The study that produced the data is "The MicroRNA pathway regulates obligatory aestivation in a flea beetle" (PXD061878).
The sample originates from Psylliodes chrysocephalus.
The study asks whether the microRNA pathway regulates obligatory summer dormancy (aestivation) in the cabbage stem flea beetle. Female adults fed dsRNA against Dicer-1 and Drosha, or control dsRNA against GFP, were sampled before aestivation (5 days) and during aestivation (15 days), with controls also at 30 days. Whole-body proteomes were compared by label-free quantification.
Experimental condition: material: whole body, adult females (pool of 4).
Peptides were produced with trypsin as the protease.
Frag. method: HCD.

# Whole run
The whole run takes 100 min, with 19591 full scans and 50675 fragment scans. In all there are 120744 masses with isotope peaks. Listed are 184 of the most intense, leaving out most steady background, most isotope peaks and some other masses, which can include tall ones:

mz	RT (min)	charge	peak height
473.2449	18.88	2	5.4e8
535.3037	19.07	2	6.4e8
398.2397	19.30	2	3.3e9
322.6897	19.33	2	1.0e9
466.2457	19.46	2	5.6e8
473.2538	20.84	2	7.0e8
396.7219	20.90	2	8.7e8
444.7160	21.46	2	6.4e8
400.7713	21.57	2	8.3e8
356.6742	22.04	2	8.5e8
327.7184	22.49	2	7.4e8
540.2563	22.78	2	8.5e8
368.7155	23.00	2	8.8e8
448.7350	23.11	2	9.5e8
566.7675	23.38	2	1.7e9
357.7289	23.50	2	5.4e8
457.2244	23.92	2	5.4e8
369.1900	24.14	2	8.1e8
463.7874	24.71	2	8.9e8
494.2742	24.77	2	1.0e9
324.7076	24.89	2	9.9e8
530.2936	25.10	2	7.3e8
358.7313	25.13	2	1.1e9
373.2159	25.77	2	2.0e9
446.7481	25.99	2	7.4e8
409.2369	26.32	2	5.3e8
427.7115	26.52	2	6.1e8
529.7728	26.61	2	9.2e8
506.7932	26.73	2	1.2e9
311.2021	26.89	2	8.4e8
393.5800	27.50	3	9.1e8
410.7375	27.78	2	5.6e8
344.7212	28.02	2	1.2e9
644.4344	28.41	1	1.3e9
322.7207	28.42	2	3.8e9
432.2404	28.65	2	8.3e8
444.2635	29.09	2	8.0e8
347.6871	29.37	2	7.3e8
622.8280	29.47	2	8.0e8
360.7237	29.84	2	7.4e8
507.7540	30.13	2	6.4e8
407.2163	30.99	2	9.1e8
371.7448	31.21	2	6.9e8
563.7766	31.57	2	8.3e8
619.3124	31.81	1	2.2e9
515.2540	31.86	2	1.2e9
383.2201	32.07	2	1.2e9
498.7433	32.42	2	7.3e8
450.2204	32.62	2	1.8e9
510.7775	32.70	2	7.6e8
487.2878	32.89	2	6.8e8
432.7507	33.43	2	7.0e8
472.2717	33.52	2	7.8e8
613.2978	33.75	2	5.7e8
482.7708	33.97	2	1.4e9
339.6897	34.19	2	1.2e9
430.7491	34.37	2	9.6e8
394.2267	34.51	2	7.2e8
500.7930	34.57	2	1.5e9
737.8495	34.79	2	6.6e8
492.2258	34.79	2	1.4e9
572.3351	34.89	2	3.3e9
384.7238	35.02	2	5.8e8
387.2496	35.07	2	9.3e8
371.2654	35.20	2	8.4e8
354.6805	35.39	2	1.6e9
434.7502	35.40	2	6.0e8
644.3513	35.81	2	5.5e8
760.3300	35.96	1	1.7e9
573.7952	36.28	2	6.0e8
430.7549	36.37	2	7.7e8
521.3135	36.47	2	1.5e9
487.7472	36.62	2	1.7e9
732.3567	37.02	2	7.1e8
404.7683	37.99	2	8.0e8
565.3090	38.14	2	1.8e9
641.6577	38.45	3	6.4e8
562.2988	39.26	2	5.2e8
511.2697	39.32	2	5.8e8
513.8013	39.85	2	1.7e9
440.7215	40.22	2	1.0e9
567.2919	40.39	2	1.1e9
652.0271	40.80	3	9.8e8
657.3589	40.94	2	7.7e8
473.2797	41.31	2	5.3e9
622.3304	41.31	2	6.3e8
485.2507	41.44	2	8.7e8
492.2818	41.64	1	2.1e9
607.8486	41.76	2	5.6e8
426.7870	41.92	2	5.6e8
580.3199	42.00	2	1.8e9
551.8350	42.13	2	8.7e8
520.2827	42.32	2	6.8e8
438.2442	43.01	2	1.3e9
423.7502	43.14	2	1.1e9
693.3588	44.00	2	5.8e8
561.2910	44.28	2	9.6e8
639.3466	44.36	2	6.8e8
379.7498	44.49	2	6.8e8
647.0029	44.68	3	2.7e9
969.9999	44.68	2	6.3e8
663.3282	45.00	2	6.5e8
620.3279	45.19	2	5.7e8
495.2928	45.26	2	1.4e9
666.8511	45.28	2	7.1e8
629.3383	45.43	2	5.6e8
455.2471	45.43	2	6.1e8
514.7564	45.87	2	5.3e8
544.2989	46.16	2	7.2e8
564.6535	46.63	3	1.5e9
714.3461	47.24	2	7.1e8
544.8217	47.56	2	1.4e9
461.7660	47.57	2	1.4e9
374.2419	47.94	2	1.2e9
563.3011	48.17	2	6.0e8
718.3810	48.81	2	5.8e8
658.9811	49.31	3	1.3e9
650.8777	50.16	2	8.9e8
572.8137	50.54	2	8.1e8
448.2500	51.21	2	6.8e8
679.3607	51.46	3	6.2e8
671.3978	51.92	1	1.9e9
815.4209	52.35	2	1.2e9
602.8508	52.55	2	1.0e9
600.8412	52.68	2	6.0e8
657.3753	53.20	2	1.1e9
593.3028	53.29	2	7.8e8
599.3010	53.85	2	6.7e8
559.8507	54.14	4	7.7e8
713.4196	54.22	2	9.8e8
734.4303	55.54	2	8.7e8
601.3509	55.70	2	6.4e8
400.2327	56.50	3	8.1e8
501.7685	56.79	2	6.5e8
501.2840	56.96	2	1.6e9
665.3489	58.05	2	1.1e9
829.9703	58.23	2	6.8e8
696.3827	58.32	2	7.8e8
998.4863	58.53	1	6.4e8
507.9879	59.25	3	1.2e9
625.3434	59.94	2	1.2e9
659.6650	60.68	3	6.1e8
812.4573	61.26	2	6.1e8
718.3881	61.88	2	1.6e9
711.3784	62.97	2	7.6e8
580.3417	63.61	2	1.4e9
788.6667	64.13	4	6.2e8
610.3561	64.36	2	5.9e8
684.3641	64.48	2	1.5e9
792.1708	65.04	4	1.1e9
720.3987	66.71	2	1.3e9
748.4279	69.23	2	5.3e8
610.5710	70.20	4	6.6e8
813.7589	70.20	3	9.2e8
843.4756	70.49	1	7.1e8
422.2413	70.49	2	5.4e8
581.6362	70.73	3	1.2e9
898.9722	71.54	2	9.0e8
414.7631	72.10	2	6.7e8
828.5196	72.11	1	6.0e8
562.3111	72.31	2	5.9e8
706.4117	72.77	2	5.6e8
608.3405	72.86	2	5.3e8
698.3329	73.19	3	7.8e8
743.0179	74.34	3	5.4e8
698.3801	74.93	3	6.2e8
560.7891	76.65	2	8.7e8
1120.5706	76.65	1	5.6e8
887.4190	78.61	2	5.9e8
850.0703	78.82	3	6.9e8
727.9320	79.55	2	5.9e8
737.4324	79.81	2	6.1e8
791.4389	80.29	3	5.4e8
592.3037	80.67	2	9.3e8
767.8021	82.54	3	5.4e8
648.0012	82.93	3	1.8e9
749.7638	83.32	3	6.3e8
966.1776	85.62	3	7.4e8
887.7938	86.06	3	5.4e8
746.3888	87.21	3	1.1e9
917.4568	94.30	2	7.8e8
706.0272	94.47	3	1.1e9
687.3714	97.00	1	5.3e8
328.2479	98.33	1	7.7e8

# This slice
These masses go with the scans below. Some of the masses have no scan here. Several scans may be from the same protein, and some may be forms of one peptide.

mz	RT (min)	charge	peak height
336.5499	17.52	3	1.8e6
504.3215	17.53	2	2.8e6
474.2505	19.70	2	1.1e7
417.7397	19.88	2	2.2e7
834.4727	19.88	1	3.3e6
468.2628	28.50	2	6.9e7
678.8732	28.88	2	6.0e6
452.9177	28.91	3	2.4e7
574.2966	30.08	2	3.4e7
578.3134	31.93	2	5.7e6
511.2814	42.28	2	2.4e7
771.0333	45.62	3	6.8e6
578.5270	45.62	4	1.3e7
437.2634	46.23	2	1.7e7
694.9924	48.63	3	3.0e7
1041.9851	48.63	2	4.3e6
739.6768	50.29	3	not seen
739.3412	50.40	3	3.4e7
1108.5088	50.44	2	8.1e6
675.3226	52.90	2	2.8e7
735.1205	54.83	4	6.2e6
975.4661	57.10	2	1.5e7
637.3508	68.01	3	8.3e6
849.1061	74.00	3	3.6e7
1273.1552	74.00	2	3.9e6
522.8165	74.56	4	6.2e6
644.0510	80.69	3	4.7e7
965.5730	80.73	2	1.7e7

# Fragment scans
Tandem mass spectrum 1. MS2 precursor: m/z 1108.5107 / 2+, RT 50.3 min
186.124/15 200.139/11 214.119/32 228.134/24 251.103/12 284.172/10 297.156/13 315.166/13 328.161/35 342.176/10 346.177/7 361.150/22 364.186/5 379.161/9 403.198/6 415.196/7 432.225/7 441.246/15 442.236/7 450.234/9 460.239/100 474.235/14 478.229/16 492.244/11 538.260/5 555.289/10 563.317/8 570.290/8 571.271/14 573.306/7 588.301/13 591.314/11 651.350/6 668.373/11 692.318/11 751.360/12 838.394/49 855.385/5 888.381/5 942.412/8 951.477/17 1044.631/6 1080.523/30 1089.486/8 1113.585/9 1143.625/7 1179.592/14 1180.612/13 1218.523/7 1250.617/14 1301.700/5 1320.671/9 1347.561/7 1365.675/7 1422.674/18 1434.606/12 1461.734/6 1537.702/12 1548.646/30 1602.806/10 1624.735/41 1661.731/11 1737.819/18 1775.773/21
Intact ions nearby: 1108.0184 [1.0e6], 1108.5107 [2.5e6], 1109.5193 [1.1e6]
Candidate peptides:
1) NVNININSEEFSYC[+57.0215]FTHK [very high]
From: Uncharacterized protein (PSYICH_LOCUS14928, A0A9P0GMS7)
Fragment matches: 328.161 b3, 214.119 b2, 1548.646 y12, 1775.773 y14, 441.246 b4, 186.124 a2, 315.166 int(INS), 297.156 int(INS-18), 1434.606 y11, 1661.731 y13, 668.373 b6, 692.318 y5, 284.172 y2, 555.289 b5, 342.176 int(NIN), 1089.486 y8, 942.412 y7, 1218.523 y9, 1347.561 y10, 651.350 b6-17, 888.381 y14(2+), 855.385 y6, 538.260 b5-17

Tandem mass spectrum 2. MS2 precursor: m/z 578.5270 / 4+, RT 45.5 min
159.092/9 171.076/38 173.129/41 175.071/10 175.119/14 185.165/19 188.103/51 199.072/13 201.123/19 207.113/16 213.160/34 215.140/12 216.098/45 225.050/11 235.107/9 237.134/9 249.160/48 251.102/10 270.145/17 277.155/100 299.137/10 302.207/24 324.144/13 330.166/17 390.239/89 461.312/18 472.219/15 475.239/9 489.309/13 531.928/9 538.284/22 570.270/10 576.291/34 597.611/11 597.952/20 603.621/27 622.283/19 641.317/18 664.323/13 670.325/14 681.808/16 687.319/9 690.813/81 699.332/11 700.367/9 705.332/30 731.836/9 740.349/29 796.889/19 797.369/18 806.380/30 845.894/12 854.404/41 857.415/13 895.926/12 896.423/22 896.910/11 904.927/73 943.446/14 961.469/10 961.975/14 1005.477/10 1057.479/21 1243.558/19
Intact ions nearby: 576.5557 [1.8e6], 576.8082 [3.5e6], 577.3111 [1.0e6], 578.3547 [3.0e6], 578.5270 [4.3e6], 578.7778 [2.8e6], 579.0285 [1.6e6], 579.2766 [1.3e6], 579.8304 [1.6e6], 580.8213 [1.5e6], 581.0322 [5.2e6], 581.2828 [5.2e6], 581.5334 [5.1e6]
Candidate peptides:
1) NTSSLTDLVHWNHTETWNR [very high]
From: Uncharacterized protein (PSYICH_LOCUS14928, A0A9P0GMS7)
Fragment matches: 690.813 y10(2+), 904.927 y14(2+), 188.103 a2, 216.098 b2, 854.404 y13(2+), 173.129 int(SL-28), 213.160 int(LV), 576.291 y4, 705.332 y5, 806.380 y6, 740.349 y11(2+), 603.621 y14(3+), 896.423 y14-17(2+), 1057.479 y8, 1243.558 y9, 622.283 y9(2+), 201.123 int(SL), 796.889 y12(2+), 185.165 int(LV-28), 641.317 y15(3+), 330.166 int(LTD), 681.808 y10-18(2+), 472.219 y7(2+), 961.975 y15(2+) isotope, 175.119 y1, 943.446 y7, 670.325 y16(3+), 324.144 int(HW), 199.072 b2-17, 845.894 y13-17(2+), 215.140 int(LT), 895.926 y14-18(2+), 699.332 y17(3+), 961.469 y15(2+), 175.071 int(SS), 475.239 y3, 237.134 int(VH), 159.092 imm. W, 731.836 y11-17(2+), 687.319 y5-18

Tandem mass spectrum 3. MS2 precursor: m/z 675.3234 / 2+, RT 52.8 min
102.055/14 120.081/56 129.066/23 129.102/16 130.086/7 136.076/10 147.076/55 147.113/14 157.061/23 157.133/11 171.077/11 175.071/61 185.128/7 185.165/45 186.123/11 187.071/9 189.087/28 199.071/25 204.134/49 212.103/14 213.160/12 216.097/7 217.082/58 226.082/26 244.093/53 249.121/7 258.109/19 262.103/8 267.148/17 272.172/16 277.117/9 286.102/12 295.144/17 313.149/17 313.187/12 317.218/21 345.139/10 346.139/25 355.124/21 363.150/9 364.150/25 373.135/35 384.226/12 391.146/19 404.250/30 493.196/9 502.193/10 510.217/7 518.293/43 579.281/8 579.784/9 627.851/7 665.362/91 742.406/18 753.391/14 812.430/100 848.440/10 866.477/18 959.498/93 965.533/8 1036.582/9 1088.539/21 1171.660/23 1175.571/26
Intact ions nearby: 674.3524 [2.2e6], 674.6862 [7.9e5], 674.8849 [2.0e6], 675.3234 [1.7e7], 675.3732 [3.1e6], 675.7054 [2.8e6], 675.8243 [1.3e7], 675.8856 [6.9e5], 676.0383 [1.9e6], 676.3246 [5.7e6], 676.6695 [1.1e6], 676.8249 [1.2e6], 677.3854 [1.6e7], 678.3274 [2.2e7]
Candidate peptides:
1) SSSEFFFNSLGK [very high]
From: Uncharacterized protein (PSYICH_LOCUS14928, A0A9P0GMS7)
Fragment matches: 812.430 y7, 959.498 y8, 665.362 y6, 175.071 b2, 217.082 int(SE), 120.081 imm. F, 147.076 a2, 244.093 b3-18, 204.134 y2, 518.293 y5, 373.135 b4-18, 404.250 y4, 189.087 int(SE-28), 1175.571 y10, 364.150 int(SEF), 199.071 int(SE-18), 346.139 int(SEF-18), 157.061 b2-18, 1088.539 y9, 317.218 y3, 391.146 b4, 267.148 int(FF-28), 295.144 int(FF), 129.102 y1-18, 147.113 y1, 102.055 imm. E, 186.123 y2-18, 363.150 a4, 277.117 int(EF), 579.784 y10-18(2+) isotope, 579.281 y10-18(2+), 262.103 b3, 249.121 int(EF-28), 130.086 y1-17

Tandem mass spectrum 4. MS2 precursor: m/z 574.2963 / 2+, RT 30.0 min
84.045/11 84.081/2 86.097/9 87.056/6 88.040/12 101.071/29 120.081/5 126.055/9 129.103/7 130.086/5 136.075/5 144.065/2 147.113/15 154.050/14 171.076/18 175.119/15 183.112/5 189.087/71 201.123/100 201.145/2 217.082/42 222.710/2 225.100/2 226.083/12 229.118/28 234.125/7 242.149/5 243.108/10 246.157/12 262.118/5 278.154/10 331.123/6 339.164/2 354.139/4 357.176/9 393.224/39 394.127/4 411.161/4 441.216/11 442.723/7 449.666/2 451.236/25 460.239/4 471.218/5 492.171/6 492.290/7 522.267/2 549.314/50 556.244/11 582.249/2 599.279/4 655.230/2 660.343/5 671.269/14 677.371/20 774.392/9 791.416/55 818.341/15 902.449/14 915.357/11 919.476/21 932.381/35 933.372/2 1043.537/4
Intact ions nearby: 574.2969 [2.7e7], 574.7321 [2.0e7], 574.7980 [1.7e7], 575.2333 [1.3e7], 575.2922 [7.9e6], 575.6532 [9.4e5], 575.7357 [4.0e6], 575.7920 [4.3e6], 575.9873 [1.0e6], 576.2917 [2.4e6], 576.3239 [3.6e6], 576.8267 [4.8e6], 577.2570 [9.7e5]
Candidate peptides:
1) DLQNQGVFAR [very high]
From: Uncharacterized protein (PSYICH_LOCUS14928, A0A9P0GMS7)
Fragment matches: 201.123 a2, 791.416 y7, 549.314 y5, 393.224 y3, 101.071 imm. Q, 229.118 b2, 919.476 y8, 677.371 y6, 175.119 y1, 88.040 a1, 246.157 y2, 84.045 imm. Q-17, 243.108 int(QN), 86.097 imm. L/I, 774.392 y7-17, 357.176 b3, 492.290 y4, 87.056 imm. N, 471.218 b4, 660.343 y6-17, 242.149 int(LQ), 120.081 imm. F, 460.239 y8(2+), 599.279 b5, 339.164 b3-18, 582.249 b5-17
Probable co-eluting peptide: SENFDDYMK/2 at m/z 574.73, with 147.113 y1, 217.082 b2, 278.154 y2, 331.123 b3, 441.216 y3, 556.244 y4, 671.269 y5, 818.341 y6, 932.381 y7

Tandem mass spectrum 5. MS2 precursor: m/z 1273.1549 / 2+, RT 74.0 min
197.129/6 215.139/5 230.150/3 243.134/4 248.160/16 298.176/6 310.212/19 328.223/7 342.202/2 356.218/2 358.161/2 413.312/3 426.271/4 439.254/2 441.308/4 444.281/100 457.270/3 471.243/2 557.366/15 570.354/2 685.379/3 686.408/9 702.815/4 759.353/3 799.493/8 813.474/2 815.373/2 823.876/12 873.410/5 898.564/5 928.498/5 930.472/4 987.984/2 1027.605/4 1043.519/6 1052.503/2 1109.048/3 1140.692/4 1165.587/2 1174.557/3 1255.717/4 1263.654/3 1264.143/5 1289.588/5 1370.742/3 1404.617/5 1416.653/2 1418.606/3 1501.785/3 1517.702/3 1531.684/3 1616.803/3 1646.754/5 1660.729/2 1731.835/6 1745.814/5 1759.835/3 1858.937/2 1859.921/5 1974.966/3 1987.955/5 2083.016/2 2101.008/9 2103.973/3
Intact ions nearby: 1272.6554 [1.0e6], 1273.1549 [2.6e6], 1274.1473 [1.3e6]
Candidate peptides:
1) ITIIEDKDDMDDLEVLEIPVTK at M+1 [very high]
From: Uncharacterized protein (PSYICH_LOCUS14928, A0A9P0GMS7)
Fragment matches: 444.281 y4, 310.212 b3-18, 248.160 y2, 557.366 y5, 823.876 b14(2+), 2101.008 b18, 686.408 y6, 799.493 y7, 328.223 b3, 1043.519 b9, 298.176 int(PVT), 1731.835 y15, 197.129 b2-18, 1404.617 b12, 1264.143 precursor-17(2+), 1987.955 b17, 1646.754 b14, 928.498 b8, 215.139 b2, 1289.588 b11, 1859.921 y16, 873.410 b15(2+), 898.564 y8, 1745.814 b15, 930.472 y16(2+), 243.134 int(IE), 426.271 y4-18, 441.308 b4, 1255.717 y11, 1027.605 y9, 702.815 b12(2+), 1140.692 y10, 413.312 a4, 1109.048 y19(2+), 230.150 y2-18, 1616.803 y14, 1263.654 precursor-18(2+), 1174.557 b10, 759.353 b13(2+), 685.379 b6, 1974.966 y17, 1501.785 y13, 1370.742 y12, 2103.973 y18, 1517.702 b13, 1052.503 y18(2+), 987.984 y17(2+), 1165.587 y20(2+), 439.254 int(EIPV), 2083.016 b18-18, 813.474 b7, 358.161 int(IED), 342.202 int(LEV), 815.373 b14-17(2+), 570.354 b5, 471.243 int(IIED), 356.218 int(IIE)

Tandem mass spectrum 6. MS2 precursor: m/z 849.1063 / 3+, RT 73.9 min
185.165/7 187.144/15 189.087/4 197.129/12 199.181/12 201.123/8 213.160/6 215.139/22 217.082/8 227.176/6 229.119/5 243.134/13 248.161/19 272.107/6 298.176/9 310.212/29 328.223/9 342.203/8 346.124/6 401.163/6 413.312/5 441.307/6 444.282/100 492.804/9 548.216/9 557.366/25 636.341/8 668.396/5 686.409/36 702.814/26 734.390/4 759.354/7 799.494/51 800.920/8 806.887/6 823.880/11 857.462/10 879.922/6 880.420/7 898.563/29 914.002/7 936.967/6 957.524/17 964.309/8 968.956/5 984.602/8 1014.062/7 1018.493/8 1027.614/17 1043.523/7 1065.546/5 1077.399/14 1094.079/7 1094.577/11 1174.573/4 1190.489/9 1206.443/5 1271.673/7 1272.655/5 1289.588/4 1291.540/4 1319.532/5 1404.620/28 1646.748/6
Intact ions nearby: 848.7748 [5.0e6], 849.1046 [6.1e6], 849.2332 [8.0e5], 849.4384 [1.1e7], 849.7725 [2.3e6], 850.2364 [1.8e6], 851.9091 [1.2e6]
Candidate peptides:
1) ITIIEDKDDMDDLEVLEIPVTK at M+1 [very high]
From: Uncharacterized protein (PSYICH_LOCUS14928, A0A9P0GMS7)
Fragment matches: 444.282 y4, 799.494 y7, 686.409 y6, 310.212 b3-18, 898.563 y8, 1404.620 b12, 702.814 b12(2+), 557.366 y5, 215.139 b2, 248.161 y2, 1027.614 y9, 187.144 a2, 243.134 int(IE), 199.181 int(II-28), 197.129 b2-18, 823.880 b14(2+), 328.223 b3, 298.176 int(PVT), 342.203 int(LEV), 201.123 int(VT), 759.354 b13(2+), 185.165 int(VL-28), 1043.523 b9, 213.160 int(VL), 441.307 b4, 1646.748 b14, 227.176 int(II), 229.119 int(DL), 668.396 y6-18, 1272.655 precursor(2+), 413.312 a4, 1174.573 b10, 1289.588 b11

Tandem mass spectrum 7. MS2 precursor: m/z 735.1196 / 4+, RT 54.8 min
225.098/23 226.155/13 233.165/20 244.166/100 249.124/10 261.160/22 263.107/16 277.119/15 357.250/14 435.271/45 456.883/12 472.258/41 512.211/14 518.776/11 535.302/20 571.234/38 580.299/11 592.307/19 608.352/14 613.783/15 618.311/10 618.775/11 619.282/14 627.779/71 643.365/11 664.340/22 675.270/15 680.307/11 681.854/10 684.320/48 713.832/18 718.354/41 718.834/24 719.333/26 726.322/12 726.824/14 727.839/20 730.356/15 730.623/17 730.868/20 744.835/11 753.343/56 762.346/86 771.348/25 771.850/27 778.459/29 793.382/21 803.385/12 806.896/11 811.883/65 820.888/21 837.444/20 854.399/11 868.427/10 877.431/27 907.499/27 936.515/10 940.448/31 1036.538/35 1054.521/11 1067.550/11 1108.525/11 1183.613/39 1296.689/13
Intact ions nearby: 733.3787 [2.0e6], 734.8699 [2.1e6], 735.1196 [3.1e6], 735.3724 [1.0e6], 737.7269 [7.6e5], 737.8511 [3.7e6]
Candidate peptides:
1) HSSAEYHTNNLLSSVLFEEGINHIPK at M+1 [very high]
From: Uncharacterized protein (PSYICH_LOCUS14928, A0A9P0GMS7)
Fragment matches: 244.166 y2, 762.346 b14-18(2+), 627.779 b11(2+), 811.883 b15-18(2+), 684.320 b12(2+), 1183.613 y10, 571.234 b10(2+), 1036.538 y9, 778.459 y7, 907.499 y8, 771.850 b14(2+) isotope, 877.431 b16(2+), 719.333 b13-17(2+), 771.348 b14(2+), 718.834 b13-18(2+), 225.098 b2, 261.160 int(LF), 820.888 b15(2+), 233.165 int(LF-28), 730.868 precursor-17(4+) isotope, 727.839 b13(2+), 592.307 y10(2+), 730.623 precursor-17(4+), 277.119 int(FE), 730.356 precursor-18(4+), 675.270 b6, 512.211 b5, 619.282 b11-18(2+) isotope, 357.250 y3, 608.352 y5, 1296.689 y11, 226.155 y2-18, 1108.525 b20(2+), 618.775 b11-18(2+), 518.776 y9(2+), 868.427 b16-18(2+), 249.124 int(FE-28)

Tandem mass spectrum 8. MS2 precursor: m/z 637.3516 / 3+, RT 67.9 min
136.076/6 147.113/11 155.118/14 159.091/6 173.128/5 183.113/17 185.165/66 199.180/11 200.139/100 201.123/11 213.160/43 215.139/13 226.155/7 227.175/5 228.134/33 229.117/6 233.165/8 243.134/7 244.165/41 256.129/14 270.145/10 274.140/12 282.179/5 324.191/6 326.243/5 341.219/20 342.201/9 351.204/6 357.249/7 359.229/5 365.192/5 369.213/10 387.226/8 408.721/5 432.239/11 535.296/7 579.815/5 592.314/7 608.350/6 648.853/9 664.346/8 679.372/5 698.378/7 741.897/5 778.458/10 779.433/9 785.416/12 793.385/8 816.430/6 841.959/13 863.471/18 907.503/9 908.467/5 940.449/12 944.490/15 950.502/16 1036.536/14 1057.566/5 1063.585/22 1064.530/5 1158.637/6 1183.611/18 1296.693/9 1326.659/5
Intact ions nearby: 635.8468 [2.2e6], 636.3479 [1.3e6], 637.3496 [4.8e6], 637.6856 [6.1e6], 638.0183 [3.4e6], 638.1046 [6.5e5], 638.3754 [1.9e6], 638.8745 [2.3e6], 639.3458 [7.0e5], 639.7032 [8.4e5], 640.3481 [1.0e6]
Candidate peptides:
1) NLLSSVLFEEGINHIPK [very high]
From: Uncharacterized protein (PSYICH_LOCUS14928, A0A9P0GMS7)
Fragment matches: 200.139 a2, 185.165 int(VL-28), 213.160 int(VL), 244.165 y2, 228.134 b2, 341.219 b3, 1183.611 y10, 183.113 int(LS-18), 1036.536 y9, 256.129 int(SSV-18), 841.959 y15(2+), 785.416 y14(2+), 274.140 int(SSV), 201.123 int(LS), 199.180 int(LL-28), 147.113 y1, 778.458 y7, 648.853 y11(2+), 907.503 y8, 1296.693 y11, 387.226 int(LSSV), 698.378 y12(2+), 592.314 y10(2+), 357.249 y3, 226.155 y2-18, 608.350 y5, 324.191 b3-17, 227.175 int(LL), 365.192 int(INH), 173.128 int(LS-28), 741.897 y13(2+)

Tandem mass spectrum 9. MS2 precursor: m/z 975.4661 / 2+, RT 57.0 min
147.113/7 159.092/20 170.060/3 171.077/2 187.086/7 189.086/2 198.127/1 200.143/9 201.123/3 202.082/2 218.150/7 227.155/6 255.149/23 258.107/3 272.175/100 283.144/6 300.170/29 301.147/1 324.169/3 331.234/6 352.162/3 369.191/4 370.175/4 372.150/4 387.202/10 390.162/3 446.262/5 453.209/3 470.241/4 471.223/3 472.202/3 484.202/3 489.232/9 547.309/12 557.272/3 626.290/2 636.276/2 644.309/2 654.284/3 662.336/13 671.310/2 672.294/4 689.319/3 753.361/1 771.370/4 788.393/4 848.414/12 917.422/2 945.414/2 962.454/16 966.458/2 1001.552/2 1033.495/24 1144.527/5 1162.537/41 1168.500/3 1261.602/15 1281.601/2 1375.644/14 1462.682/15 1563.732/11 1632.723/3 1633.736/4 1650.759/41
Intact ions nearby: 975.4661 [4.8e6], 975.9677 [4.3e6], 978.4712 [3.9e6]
Candidate peptides:
1) WISTSNVEANWDTDLAK [very high]
From: Uncharacterized protein (PSYICH_LOCUS14928, A0A9P0GMS7)
Fragment matches: 272.175 a2, 1650.759 y15, 1162.537 y10, 300.170 b2, 1033.495 y9, 159.092 imm. W, 962.454 y8, 1462.682 y13, 1261.602 y11, 1375.644 y12, 662.336 y6, 547.309 y5, 848.414 y7, 1563.732 y14, 387.202 b3, 218.150 y2, 147.113 y1, 331.234 y3, 1144.527 y10-18, 446.262 y4, 1633.736 y15-17, 369.191 b3-18, 470.241 b4-18, 771.370 b7-17, 672.294 b6-17, 788.393 b7, 689.319 b6, 390.162 int(STSN), 201.123 y2-17, 557.272 b5-18, 966.458 precursor-18(2+), 671.310 b6-18, 202.082 int(SN), 189.086 int(ST), 171.077 int(ST-18)

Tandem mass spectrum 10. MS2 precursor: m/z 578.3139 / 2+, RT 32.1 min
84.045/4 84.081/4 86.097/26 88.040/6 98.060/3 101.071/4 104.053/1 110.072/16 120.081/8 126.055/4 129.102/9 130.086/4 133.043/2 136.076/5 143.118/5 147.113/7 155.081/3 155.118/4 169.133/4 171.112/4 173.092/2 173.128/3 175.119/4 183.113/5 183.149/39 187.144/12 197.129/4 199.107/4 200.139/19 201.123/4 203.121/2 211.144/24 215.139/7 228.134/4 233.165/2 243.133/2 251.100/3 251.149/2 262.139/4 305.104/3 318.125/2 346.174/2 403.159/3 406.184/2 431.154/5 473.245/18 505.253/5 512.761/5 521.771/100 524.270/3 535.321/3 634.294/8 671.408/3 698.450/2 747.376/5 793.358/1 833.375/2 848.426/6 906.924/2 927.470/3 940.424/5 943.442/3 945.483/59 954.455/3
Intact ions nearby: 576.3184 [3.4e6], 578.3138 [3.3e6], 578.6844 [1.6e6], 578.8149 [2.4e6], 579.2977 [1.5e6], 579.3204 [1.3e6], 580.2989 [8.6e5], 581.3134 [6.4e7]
Candidate peptides:
1) LPPTIEVAC[+57.0215]R [very high]
From: Uncharacterized protein (PSYICH_LOCUS14928, A0A9P0GMS7)
Fragment matches: 521.771 y9(2+), 945.483 y8, 183.149 a2, 86.097 imm. L/I, 211.144 b2, 473.245 y8(2+), 187.144 int(TI-28), 634.294 y5, 215.139 int(TI), 848.426 y7, 747.376 y6, 143.118 int(VA-28), 505.253 y4, 512.761 y9-18(2+), 175.119 y1, 171.112 int(VA), 197.129 int(TI-18), 84.045 imm. E-18, 199.107 int(PT), 927.470 y8-18, 406.184 y3, 243.133 int(IE), 318.125 y2-17, 133.043 imm. C(cam)

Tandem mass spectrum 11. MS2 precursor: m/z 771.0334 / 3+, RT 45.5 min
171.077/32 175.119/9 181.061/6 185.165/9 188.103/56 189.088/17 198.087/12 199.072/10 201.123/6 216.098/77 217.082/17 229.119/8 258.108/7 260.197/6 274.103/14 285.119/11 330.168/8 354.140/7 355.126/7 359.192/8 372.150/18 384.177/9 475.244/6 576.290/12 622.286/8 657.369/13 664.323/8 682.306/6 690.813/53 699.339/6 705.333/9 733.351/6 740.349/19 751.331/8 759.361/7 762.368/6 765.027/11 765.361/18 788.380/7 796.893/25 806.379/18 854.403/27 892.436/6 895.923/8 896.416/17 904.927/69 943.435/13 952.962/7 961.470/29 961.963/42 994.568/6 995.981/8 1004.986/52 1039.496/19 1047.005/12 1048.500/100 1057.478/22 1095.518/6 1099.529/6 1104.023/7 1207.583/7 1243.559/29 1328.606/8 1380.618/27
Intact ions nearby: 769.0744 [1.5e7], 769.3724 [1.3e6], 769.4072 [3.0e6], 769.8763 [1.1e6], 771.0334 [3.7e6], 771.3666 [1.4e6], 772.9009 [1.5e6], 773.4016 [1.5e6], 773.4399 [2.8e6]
The same neutral mass as scan 2, at another charge and at about the same time. Shared peaks include that scan's y9(2+), y10(2+), y11(2+), y12(2+), y13(2+), y14(2+), y15(2+) and y17(3+).
Candidate peptides:
1) NTSSLTDLVHWNHTETWNR [very high]
From: Uncharacterized protein (PSYICH_LOCUS14928, A0A9P0GMS7)
Fragment matches: 1048.500 y17(2+), 216.098 b2, 904.927 y14(2+), 188.103 a2, 690.813 y10(2+), 1004.986 y16(2+), 961.963 y15(2+) isotope, 171.077 int(TS-18), 1243.559 y9, 961.470 y15(2+), 854.403 y13(2+), 1380.618 y10, 796.893 y12(2+), 1057.478 y8, 1039.496 y17-18(2+), 740.349 y11(2+), 765.361 precursor-17(3+), 372.150 b4-18, 806.379 y6, 189.088 int(TS), 217.082 int(TD), 896.416 y14-17(2+), 943.435 y7, 576.290 y4, 198.087 b2-18, 285.119 b3-18, 765.027 precursor-18(3+), 199.072 b2-17, 175.119 y1, 705.333 y5, 995.981 y16-18(2+), 330.168 int(LTD), 895.923 y14-18(2+), 622.286 y9(2+), 229.119 int(DL), 952.962 y15-17(2+), 682.306 y10-17(2+), 699.339 y17(3+), 201.123 int(SL), 475.244 y3

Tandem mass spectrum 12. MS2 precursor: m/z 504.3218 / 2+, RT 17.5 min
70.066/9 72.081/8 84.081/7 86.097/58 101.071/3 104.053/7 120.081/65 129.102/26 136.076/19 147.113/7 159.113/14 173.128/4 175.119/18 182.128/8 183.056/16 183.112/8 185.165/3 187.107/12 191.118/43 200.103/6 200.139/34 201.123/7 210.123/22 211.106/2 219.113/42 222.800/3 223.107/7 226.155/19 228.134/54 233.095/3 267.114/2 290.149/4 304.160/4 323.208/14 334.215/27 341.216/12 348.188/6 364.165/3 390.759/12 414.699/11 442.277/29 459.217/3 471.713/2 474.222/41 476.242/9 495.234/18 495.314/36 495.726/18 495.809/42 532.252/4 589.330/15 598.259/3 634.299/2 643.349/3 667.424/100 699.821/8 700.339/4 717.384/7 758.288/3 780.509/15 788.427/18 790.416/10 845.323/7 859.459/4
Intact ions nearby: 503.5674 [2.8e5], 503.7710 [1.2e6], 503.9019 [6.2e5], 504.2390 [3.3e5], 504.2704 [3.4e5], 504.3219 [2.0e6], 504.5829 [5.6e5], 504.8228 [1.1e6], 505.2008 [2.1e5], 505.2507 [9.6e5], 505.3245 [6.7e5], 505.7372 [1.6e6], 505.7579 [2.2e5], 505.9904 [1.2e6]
Candidate peptides:
1) QVIPKPVAR [high]
From: Uncharacterized protein (PSYICH_LOCUS14928, A0A9P0GMS7)
Fragment matches: 667.424 y6, 86.097 imm. L/I, 228.134 b2, 495.809 precursor-17(2+), 495.314 precursor-18(2+), 200.139 a2, 442.277 y4, 334.215 y6(2+), 210.123 b2-18, 226.155 int(PK), 175.119 y1, 780.509 y7, 323.208 b3-18, 390.759 y7(2+), 341.216 b3, 70.066 imm. P, 72.081 imm. V, 84.081 imm. K-17, 101.071 a1, 211.106 b2-17
Probable co-eluting peptide: FAAQIQNSK/2 at m/z 503.77, with 147.113 y1, 219.113 b2, 290.149 b3, 348.188 y3, 476.242 y4, 589.330 y5, 717.384 y6, 788.427 y7, 859.459 y8

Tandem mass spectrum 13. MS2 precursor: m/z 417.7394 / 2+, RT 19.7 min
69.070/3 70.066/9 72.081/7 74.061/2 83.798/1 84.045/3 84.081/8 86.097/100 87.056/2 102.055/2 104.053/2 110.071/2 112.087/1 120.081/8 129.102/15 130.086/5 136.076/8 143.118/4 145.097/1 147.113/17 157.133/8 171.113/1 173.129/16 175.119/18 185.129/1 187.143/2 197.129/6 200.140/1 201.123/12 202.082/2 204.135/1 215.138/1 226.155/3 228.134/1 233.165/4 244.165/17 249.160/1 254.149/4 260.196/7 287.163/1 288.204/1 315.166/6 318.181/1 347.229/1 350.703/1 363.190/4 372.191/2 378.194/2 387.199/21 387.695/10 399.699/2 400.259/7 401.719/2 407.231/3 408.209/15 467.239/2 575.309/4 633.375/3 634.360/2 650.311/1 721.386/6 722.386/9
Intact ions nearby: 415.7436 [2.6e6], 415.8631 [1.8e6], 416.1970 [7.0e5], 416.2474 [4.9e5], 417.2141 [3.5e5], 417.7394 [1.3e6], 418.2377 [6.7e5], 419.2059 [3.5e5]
Candidate peptides:
1) ISNIYPK [high]
From: Uncharacterized protein (PSYICH_LOCUS14928, A0A9P0GMS7)
Fragment matches: 86.097 imm. L/I, 147.113 y1, 244.165 y2, 173.129 a2, 129.102 y1-18, 201.123 b2, 70.066 imm. P, 84.081 imm. K-17, 136.076 imm. Y, 721.386 y6, 315.166 b3, 130.086 y1-17, 226.155 y2-18, 407.231 y3, 87.056 imm. N, 202.082 int(SN), 634.360 y5, 200.140 int(NI-28), 228.134 int(NI)

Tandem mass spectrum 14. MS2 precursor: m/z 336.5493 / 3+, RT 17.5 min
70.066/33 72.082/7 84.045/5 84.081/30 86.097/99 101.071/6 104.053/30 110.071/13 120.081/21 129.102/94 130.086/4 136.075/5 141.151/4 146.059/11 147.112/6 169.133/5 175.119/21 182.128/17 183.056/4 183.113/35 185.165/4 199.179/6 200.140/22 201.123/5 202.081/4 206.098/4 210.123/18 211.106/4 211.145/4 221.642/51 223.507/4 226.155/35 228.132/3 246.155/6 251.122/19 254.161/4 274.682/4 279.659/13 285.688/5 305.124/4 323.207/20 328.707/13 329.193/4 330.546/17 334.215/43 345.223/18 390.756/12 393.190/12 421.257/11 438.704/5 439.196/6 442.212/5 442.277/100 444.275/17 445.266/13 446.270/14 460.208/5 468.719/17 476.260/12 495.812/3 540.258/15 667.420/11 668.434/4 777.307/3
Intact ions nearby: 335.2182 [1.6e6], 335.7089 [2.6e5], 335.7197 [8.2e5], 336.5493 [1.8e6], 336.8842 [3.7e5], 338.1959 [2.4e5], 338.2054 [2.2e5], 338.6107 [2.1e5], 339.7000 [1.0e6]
The same neutral mass as scan 12, in a different charge state and at about the same time. The peaks in common include that scan's b2, y1, y4, y6, y6(2+) and y7(2+).
Candidate peptides:
1) QVIPKPVAR [very high]
From: Uncharacterized protein (PSYICH_LOCUS14928, A0A9P0GMS7)
Fragment matches: 442.277 y4, 86.097 imm. L/I, 221.642 y4(2+), 334.215 y6(2+), 226.155 int(PK), 70.066 imm. P, 84.081 imm. K-17, 200.140 a2, 175.119 y1, 323.207 b3-18, 210.123 b2-18, 345.223 y3, 330.546 precursor-18(3+), 390.756 y7(2+), 667.420 y6, 72.082 imm. V, 246.155 y2, 101.071 a1, 285.688 y5(2+), 84.045 imm. Q-17, 274.682 b5-18(2+), 211.145 int(IP), 211.106 b2-17, 228.132 b2

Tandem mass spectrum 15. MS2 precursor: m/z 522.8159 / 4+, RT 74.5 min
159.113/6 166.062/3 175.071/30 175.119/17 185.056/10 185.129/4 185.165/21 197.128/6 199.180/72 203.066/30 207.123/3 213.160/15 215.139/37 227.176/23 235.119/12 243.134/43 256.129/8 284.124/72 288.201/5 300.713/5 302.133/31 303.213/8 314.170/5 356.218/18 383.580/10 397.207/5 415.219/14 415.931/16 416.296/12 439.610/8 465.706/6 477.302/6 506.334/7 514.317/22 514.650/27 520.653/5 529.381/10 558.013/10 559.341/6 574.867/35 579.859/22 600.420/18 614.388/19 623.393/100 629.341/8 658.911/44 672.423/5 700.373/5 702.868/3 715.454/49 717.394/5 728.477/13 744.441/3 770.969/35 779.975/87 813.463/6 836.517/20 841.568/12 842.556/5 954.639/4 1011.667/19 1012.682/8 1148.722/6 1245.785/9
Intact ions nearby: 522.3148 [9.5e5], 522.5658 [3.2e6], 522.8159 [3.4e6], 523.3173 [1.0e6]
Candidate peptides:
1) DSVLIEIAPHGLLQAILKR at M+2 [very high]
From: Uncharacterized protein (PSYICH_LOCUS14928, A0A9P0GMS7)
Fragment matches: 623.393 y11(2+), 779.975 y14(2+), 284.124 b3-18, 199.180 int(LI-28), 715.454 y13(2+), 658.911 y12(2+), 243.134 int(IE), 215.139 int(IE-28), 574.867 y10(2+), 770.969 y14-18(2+), 302.133 b3, 203.066 b2, 175.071 a2, 227.176 int(LI), 185.165 int(VL-28), 836.517 y15(2+), 1011.667 y9, 600.420 y5, 356.218 int(LIE), 175.119 y1, 415.931 y11(3+), 213.160 int(VL), 415.219 b4, 728.477 y6, 416.296 y3, 841.568 y7, 235.119 int(PH), 529.381 y4, 558.013 y15(3+), 383.580 y10(3+), 185.056 b2-18, 1245.785 y11, 439.610 y12(3+), 303.213 y2, 506.334 y9(2+), 1148.722 y10, 477.302 y13(3+), 314.170 int(EIA), 397.207 b4-18, 300.713 y5(2+), 185.129 int(IA), 954.639 y8, 207.123 int(PH-28)

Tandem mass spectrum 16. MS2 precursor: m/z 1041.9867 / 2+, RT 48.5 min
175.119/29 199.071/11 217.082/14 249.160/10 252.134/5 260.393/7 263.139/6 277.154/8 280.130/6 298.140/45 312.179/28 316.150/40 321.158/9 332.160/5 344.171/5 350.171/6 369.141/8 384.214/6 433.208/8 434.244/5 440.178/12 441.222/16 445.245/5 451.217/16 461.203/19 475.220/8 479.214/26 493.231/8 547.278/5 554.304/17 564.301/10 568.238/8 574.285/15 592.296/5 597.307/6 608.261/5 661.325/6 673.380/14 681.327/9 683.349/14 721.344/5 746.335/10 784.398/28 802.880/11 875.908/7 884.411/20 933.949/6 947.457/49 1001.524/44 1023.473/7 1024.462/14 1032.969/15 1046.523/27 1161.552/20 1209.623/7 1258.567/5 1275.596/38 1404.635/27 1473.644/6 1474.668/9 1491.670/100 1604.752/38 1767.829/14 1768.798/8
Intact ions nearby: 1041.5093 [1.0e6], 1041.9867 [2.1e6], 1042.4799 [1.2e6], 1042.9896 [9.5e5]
Candidate peptides:
1) ESVYLSENDVYTELEHR [very high]
From: Uncharacterized protein (PSYICH_LOCUS14928, A0A9P0GMS7)
Fragment matches: 1491.670 y12, 947.457 y7, 298.140 b3-18, 316.150 b3, 1275.596 y10, 1604.752 y13, 175.119 y1, 312.179 y2, 784.398 y6, 1404.635 y11, 1046.523 y8, 479.214 b4, 1161.552 y9, 884.411 y14(2+), 461.203 b4-18, 554.304 y4, 451.217 a4, 441.222 y3, 1032.969 precursor-18(2+), 574.285 b5-18, 1767.829 y14, 217.082 b2, 683.349 y5, 199.071 b2-18, 802.880 y13(2+), 564.301 a5, 249.160 int(YL-28), 746.335 y12(2+), 277.154 int(YL), 493.231 int(YLSE), 875.908 y14-17(2+), 263.139 int(VY), 1473.644 y12-18, 350.171 int(SVY), 933.949 y15(2+), 661.325 b6-18, 592.296 b5, 1258.567 y10-17, 332.160 int(SVY-18)

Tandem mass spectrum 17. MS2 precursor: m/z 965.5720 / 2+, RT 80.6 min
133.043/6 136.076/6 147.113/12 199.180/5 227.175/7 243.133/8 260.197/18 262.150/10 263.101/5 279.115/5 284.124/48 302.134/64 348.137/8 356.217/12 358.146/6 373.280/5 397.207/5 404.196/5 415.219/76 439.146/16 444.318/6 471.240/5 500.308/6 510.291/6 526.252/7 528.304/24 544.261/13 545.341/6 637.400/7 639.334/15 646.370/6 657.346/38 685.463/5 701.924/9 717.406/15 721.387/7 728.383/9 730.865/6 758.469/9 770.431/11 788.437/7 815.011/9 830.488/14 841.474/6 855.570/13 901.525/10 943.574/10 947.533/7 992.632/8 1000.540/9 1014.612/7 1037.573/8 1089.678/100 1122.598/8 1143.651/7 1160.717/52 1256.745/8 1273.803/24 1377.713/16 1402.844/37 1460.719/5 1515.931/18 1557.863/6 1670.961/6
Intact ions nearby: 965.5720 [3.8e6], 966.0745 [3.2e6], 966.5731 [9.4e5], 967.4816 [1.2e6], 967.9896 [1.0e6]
Candidate peptides:
1) DSVLIEIAPHGLLQAILK [very high]
From: Uncharacterized protein (PSYICH_LOCUS14928, A0A9P0GMS7)
Fragment matches: 1089.678 y10, 415.219 b4, 302.134 b3, 1160.717 y11, 284.124 b3-18, 657.346 b6, 1402.844 y13, 528.304 b5, 1273.803 y12, 260.197 y2, 1515.931 y14, 639.334 b6-18, 855.570 y8, 356.217 int(LIE), 147.113 y1, 770.431 b7, 758.469 y14(2+), 701.924 y13(2+), 815.011 y15(2+), 243.133 int(IE), 992.632 y9, 637.400 y12(2+), 227.175 int(LI), 510.291 b5-18, 1670.961 b16, 545.341 y10(2+), 646.370 int(PHGLLQ), 1557.863 b15, 444.318 y4, 500.308 a5, 841.474 b8, 685.463 y6, 397.207 b4-18, 373.280 y3, 199.180 int(LI-28)

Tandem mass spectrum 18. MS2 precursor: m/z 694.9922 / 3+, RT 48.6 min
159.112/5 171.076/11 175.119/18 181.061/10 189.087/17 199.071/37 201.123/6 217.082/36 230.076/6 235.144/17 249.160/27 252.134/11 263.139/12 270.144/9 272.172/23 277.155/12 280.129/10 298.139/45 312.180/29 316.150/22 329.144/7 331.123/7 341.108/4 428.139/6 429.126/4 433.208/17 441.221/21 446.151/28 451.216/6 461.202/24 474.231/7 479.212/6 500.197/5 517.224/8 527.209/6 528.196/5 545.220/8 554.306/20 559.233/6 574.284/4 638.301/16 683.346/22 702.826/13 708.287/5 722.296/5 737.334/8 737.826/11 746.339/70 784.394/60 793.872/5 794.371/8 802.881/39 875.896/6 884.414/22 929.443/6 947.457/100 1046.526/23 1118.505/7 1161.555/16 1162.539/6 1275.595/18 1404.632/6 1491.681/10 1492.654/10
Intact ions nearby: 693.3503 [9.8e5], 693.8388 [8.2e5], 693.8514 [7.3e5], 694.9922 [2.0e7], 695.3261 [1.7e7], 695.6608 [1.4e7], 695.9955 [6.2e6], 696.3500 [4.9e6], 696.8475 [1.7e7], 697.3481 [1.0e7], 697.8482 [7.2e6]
The same neutral mass as scan 16, in a different charge state and at about the same time. Recurring here: that scan's y8, y9, y10, y11, y12, y12(2+), y13(2+) and y14(2+).
Candidate peptides:
1) ESVYLSENDVYTELEHR [very high]
From: Uncharacterized protein (PSYICH_LOCUS14928, A0A9P0GMS7)
Fragment matches: 947.457 y7, 746.339 y12(2+), 784.394 y6, 298.139 b3-18, 802.881 y13(2+), 199.071 b2-18, 217.082 b2, 312.180 y2, 446.151 int(SEND), 249.160 int(YL-28), 461.202 b4-18, 1046.526 y8, 683.346 y5, 884.414 y14(2+), 316.150 b3, 441.221 y3, 554.306 y4, 175.119 y1, 1275.595 y10, 189.087 a2, 235.144 int(VY-28), 1161.555 y9, 638.301 y10(2+), 702.826 y11(2+), 277.155 int(YL), 263.139 int(VY), 737.826 y12-17(2+), 1491.681 y12, 737.334 y12-18(2+), 794.371 y13-17(2+), 329.144 int(NDV), 1118.505 b10-18, 474.231 y7(2+), 331.123 int(SEN), 929.443 y7-18, 230.076 int(ND), 875.896 y14-17(2+), 479.212 b4, 201.123 int(LS), 1404.632 y11, 451.216 a4, 793.872 y13-18(2+), 574.284 b5-18

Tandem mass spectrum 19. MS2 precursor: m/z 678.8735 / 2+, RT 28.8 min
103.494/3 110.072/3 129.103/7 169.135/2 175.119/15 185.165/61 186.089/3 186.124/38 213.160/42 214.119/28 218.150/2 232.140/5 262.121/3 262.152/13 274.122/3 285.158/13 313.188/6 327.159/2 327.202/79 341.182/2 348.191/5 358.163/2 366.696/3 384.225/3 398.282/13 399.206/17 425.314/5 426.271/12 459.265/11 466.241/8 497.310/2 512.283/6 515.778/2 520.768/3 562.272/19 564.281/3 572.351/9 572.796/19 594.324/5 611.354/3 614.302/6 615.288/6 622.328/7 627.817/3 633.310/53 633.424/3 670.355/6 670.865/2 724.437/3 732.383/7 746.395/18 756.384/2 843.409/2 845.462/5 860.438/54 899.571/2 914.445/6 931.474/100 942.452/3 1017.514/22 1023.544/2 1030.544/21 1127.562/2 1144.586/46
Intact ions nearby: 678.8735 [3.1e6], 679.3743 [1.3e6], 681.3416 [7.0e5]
Candidate peptides:
1) LVNVANIAYHSR [very high]
From: Uncharacterized protein (PSYICH_LOCUS14928, A0A9P0GMS7)
Fragment matches: 931.474 y8, 327.202 b3, 185.165 a2, 860.438 y7, 633.310 y5, 1144.586 y10, 213.160 b2, 186.124 int(VN-28), 214.119 int(VN), 1030.544 y9, 562.272 y4, 572.796 y10(2+), 746.395 y6, 399.206 y3, 175.119 y1, 262.152 y2, 285.158 int(NVA), 426.271 b4, 466.241 y8(2+), 622.328 y11(2+), 670.355 precursor-17(2+), 313.188 int(VNV), 914.445 y8-17, 348.191 int(IAY), 594.324 b6-17, 611.354 b6, 564.281 y10-17(2+), 724.437 b7, 186.089 int(AN), 384.225 int(VNVA), 110.072 imm. H, 1127.562 y10-17, 515.778 y9(2+), 843.409 y7-17, 497.310 b5

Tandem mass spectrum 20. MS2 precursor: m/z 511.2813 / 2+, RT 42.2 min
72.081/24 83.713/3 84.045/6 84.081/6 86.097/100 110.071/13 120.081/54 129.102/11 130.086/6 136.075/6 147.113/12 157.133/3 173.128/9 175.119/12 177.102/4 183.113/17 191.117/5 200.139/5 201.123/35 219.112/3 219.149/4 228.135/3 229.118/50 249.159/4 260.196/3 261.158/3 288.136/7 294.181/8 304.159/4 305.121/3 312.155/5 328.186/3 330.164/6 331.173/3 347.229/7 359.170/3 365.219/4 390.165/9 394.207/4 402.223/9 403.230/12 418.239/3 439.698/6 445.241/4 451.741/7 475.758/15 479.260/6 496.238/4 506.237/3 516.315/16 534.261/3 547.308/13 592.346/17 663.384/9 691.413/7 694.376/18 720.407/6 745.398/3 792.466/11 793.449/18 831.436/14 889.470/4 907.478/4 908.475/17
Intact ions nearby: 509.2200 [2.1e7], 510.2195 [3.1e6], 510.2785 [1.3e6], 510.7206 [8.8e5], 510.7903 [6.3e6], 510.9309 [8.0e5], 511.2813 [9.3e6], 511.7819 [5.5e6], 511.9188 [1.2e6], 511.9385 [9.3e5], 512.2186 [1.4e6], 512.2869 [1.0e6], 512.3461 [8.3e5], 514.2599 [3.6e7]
Candidate peptides:
1) IDVFAESIK [very high]
From: Uncharacterized protein (PSYICH_LOCUS14928, A0A9P0GMS7)
Fragment matches: 86.097 imm. L/I, 120.081 imm. F, 229.118 b2, 201.123 a2, 72.081 imm. V, 793.449 y7, 694.376 y6, 908.475 y8, 547.308 y5, 147.113 y1, 129.102 y1-18, 347.229 y3, 84.045 imm. E-18, 330.164 int(ESI), 130.086 y1-17, 84.081 imm. K-17, 312.155 int(ESI-18), 191.117 int(FA-28), 219.112 int(FA), 328.186 b3, 260.196 y2

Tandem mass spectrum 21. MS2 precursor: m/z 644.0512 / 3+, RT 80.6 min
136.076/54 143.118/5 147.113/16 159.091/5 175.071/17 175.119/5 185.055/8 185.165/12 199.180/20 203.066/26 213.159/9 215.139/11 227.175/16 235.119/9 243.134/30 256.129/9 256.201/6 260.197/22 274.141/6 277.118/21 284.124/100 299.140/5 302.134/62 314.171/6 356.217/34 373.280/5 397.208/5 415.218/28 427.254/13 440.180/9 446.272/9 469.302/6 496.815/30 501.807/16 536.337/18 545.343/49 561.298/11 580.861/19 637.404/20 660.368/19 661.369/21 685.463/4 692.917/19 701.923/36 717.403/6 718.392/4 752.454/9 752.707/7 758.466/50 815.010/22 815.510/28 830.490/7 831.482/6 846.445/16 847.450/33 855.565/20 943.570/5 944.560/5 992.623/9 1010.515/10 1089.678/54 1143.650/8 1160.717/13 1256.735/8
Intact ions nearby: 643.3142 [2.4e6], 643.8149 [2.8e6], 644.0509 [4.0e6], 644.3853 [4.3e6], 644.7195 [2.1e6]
Same neutral mass as scan 17, at another charge and at about the same time. Recurring here: scan 17's y9, y10, y10(2+), y11, y12(2+), y13(2+), y14(2+) and y15(2+).
Candidate peptides:
1) DSVLIEIAPHGLLQAILK [very high]
From: Uncharacterized protein (PSYICH_LOCUS14928, A0A9P0GMS7)
Fragment matches: 284.124 b3-18, 302.134 b3, 1089.678 y10, 758.466 y14(2+), 545.343 y10(2+), 701.923 y13(2+), 356.217 int(LIE), 243.134 int(IE), 496.815 y9(2+), 415.218 b4, 815.510 y15(2+) isotope, 203.066 b2, 815.010 y15(2+), 260.197 y2, 199.180 int(LI-28), 855.565 y8, 637.404 y12(2+), 692.917 y13-18(2+), 580.861 y11(2+), 175.071 a2, 147.113 y1, 227.175 int(LI), 1160.717 y11, 427.254 int(IEIA), 185.165 int(VL-28), 215.139 int(IE-28), 213.159 int(VL), 235.119 int(PH), 992.623 y9, 185.055 b2-18, 274.141 a3, 314.171 int(EIA), 469.302 int(LIEI), 373.280 y3, 397.208 b4-18, 685.463 y6

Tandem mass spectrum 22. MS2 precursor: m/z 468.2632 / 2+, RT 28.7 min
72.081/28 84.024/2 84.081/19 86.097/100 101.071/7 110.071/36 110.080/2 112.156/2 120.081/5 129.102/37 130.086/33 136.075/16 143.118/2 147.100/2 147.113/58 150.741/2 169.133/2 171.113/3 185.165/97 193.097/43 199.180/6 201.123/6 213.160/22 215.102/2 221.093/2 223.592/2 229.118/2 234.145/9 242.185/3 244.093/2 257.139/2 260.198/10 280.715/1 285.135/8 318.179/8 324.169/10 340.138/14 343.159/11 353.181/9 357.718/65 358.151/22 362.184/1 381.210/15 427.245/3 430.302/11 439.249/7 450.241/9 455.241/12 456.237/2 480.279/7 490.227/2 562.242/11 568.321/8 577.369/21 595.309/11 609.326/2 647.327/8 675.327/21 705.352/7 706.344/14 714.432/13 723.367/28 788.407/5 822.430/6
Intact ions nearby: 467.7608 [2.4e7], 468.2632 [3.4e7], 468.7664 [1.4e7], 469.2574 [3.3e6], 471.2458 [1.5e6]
Candidate peptides:
1) LVQDVFSK [very high]
From: Uncharacterized protein (PSYICH_LOCUS14928, A0A9P0GMS7)
Fragment matches: 86.097 imm. L/I, 185.165 a2, 147.113 y1, 129.102 y1-18, 130.086 y1-17, 723.367 y6, 72.081 imm. V, 213.160 b2, 84.081 imm. K-17, 381.210 y3, 706.344 y6-17, 343.159 int(VQD), 595.309 y5, 353.181 y6-18(2+), 234.145 y2, 101.071 imm. Q, 480.279 y4, 705.352 y6-18, 822.430 y7, 120.081 imm. F, 244.093 int(QD), 215.102 int(DV), 490.227 int(QDVF), 456.237 b4, 362.184 y6(2+)
Probable co-eluting peptide: GYHFGLIK/2 at m/z 467.76, with 221.093 b2, 260.198 y2, 358.151 b3, 430.302 y4, 562.242 b5, 577.369 y5, 675.327 b6, 714.432 y6, 788.407 b7

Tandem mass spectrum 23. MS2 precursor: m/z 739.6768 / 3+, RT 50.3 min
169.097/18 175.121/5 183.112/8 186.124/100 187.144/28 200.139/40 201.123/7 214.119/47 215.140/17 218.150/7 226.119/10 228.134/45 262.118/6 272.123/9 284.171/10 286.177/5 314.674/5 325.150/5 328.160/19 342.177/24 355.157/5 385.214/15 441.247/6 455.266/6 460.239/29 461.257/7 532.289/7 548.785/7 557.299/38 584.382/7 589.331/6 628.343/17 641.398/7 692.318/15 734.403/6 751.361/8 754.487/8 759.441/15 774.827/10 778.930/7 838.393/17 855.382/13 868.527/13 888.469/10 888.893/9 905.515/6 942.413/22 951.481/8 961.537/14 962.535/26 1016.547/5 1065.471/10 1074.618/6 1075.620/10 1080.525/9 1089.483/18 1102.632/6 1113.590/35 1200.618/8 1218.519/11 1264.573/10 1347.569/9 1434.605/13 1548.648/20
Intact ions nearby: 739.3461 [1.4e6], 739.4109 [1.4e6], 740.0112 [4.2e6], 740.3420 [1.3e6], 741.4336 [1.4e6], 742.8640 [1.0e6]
Candidate peptides:
1) NVNININSEEFSYC[+57.0215]FTHK at M+1 [very high]
From: Uncharacterized protein (PSYICH_LOCUS14928, A0A9P0GMS7)
Fragment matches: 186.124 a2, 214.119 b2, 342.177 int(NIN), 942.413 y7, 1548.648 y12, 328.160 b3, 1089.483 y8, 692.318 y5, 385.214 y3, 1434.605 y11, 855.382 y6, 1218.519 y9, 284.171 y2, 774.827 y12(2+), 1347.569 y10, 532.289 y4, 441.247 b4

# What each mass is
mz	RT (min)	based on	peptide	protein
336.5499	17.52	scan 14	QVIPKPVAR	Uncharacterized protein (A0A9P0GMS7)
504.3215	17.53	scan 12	QVIPKPVAR	Uncharacterized protein (A0A9P0GMS7)
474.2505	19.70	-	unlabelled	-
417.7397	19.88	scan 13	ISNIYPK	Uncharacterized protein (A0A9P0GMS7)
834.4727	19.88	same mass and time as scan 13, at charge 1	ISNIYPK	Uncharacterized protein (A0A9P0GMS7)
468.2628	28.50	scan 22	LVQDVFSK	Uncharacterized protein (A0A9P0GMS7)
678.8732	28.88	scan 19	LVNVANIAYHSR	Uncharacterized protein (A0A9P0GMS7)
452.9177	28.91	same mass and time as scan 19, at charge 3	LVNVANIAYHSR	Uncharacterized protein (A0A9P0GMS7)
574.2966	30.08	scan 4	DLQNQGVFAR	Uncharacterized protein (A0A9P0GMS7)
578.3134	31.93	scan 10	LPPTIEVAC[+57.0215]R	Uncharacterized protein (A0A9P0GMS7)
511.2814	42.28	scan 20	IDVFAESIK	Uncharacterized protein (A0A9P0GMS7)
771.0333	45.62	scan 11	NTSSLTDLVHWNHTETWNR	Uncharacterized protein (A0A9P0GMS7)
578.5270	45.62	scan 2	NTSSLTDLVHWNHTETWNR	Uncharacterized protein (A0A9P0GMS7)
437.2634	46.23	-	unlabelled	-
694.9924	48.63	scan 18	ESVYLSENDVYTELEHR	Uncharacterized protein (A0A9P0GMS7)
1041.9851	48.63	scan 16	ESVYLSENDVYTELEHR	Uncharacterized protein (A0A9P0GMS7)
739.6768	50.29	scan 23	NVNININSEEFSYC[+57.0215]FTHK at M+1	Uncharacterized protein (A0A9P0GMS7)
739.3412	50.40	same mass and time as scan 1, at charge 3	NVNININSEEFSYC[+57.0215]FTHK	Uncharacterized protein (A0A9P0GMS7)
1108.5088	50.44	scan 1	NVNININSEEFSYC[+57.0215]FTHK	Uncharacterized protein (A0A9P0GMS7)
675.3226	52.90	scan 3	SSSEFFFNSLGK	Uncharacterized protein (A0A9P0GMS7)
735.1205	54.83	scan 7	HSSAEYHTNNLLSSVLFEEGINHIPK at M+1	Uncharacterized protein (A0A9P0GMS7)
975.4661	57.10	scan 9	WISTSNVEANWDTDLAK	Uncharacterized protein (A0A9P0GMS7)
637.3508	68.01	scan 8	NLLSSVLFEEGINHIPK	Uncharacterized protein (A0A9P0GMS7)
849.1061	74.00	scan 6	ITIIEDKDDMDDLEVLEIPVTK at M+1	Uncharacterized protein (A0A9P0GMS7)
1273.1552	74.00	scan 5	ITIIEDKDDMDDLEVLEIPVTK at M+1	Uncharacterized protein (A0A9P0GMS7)
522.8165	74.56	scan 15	DSVLIEIAPHGLLQAILKR at M+2	Uncharacterized protein (A0A9P0GMS7)
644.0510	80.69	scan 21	DSVLIEIAPHGLLQAILK	Uncharacterized protein (A0A9P0GMS7)
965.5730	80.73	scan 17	DSVLIEIAPHGLLQAILK	Uncharacterized protein (A0A9P0GMS7)

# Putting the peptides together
- Scans 1, 2, 3, 4, 5, 6, 7, 8, 9, 10, 11, 12, 13, 14, 15, 16, 17, 18, 19, 20, 21, 22 and 23: 17 peptides of Uncharacterized protein (PSYICH_LOCUS14928, A0A9P0GMS7). These scans cover residues 448-455, 508-516, 629-638, 659-680, 695-703, 707-768, 785-796, 806-812, 820-838, 851-868 and 943-981 of its 2132 residues.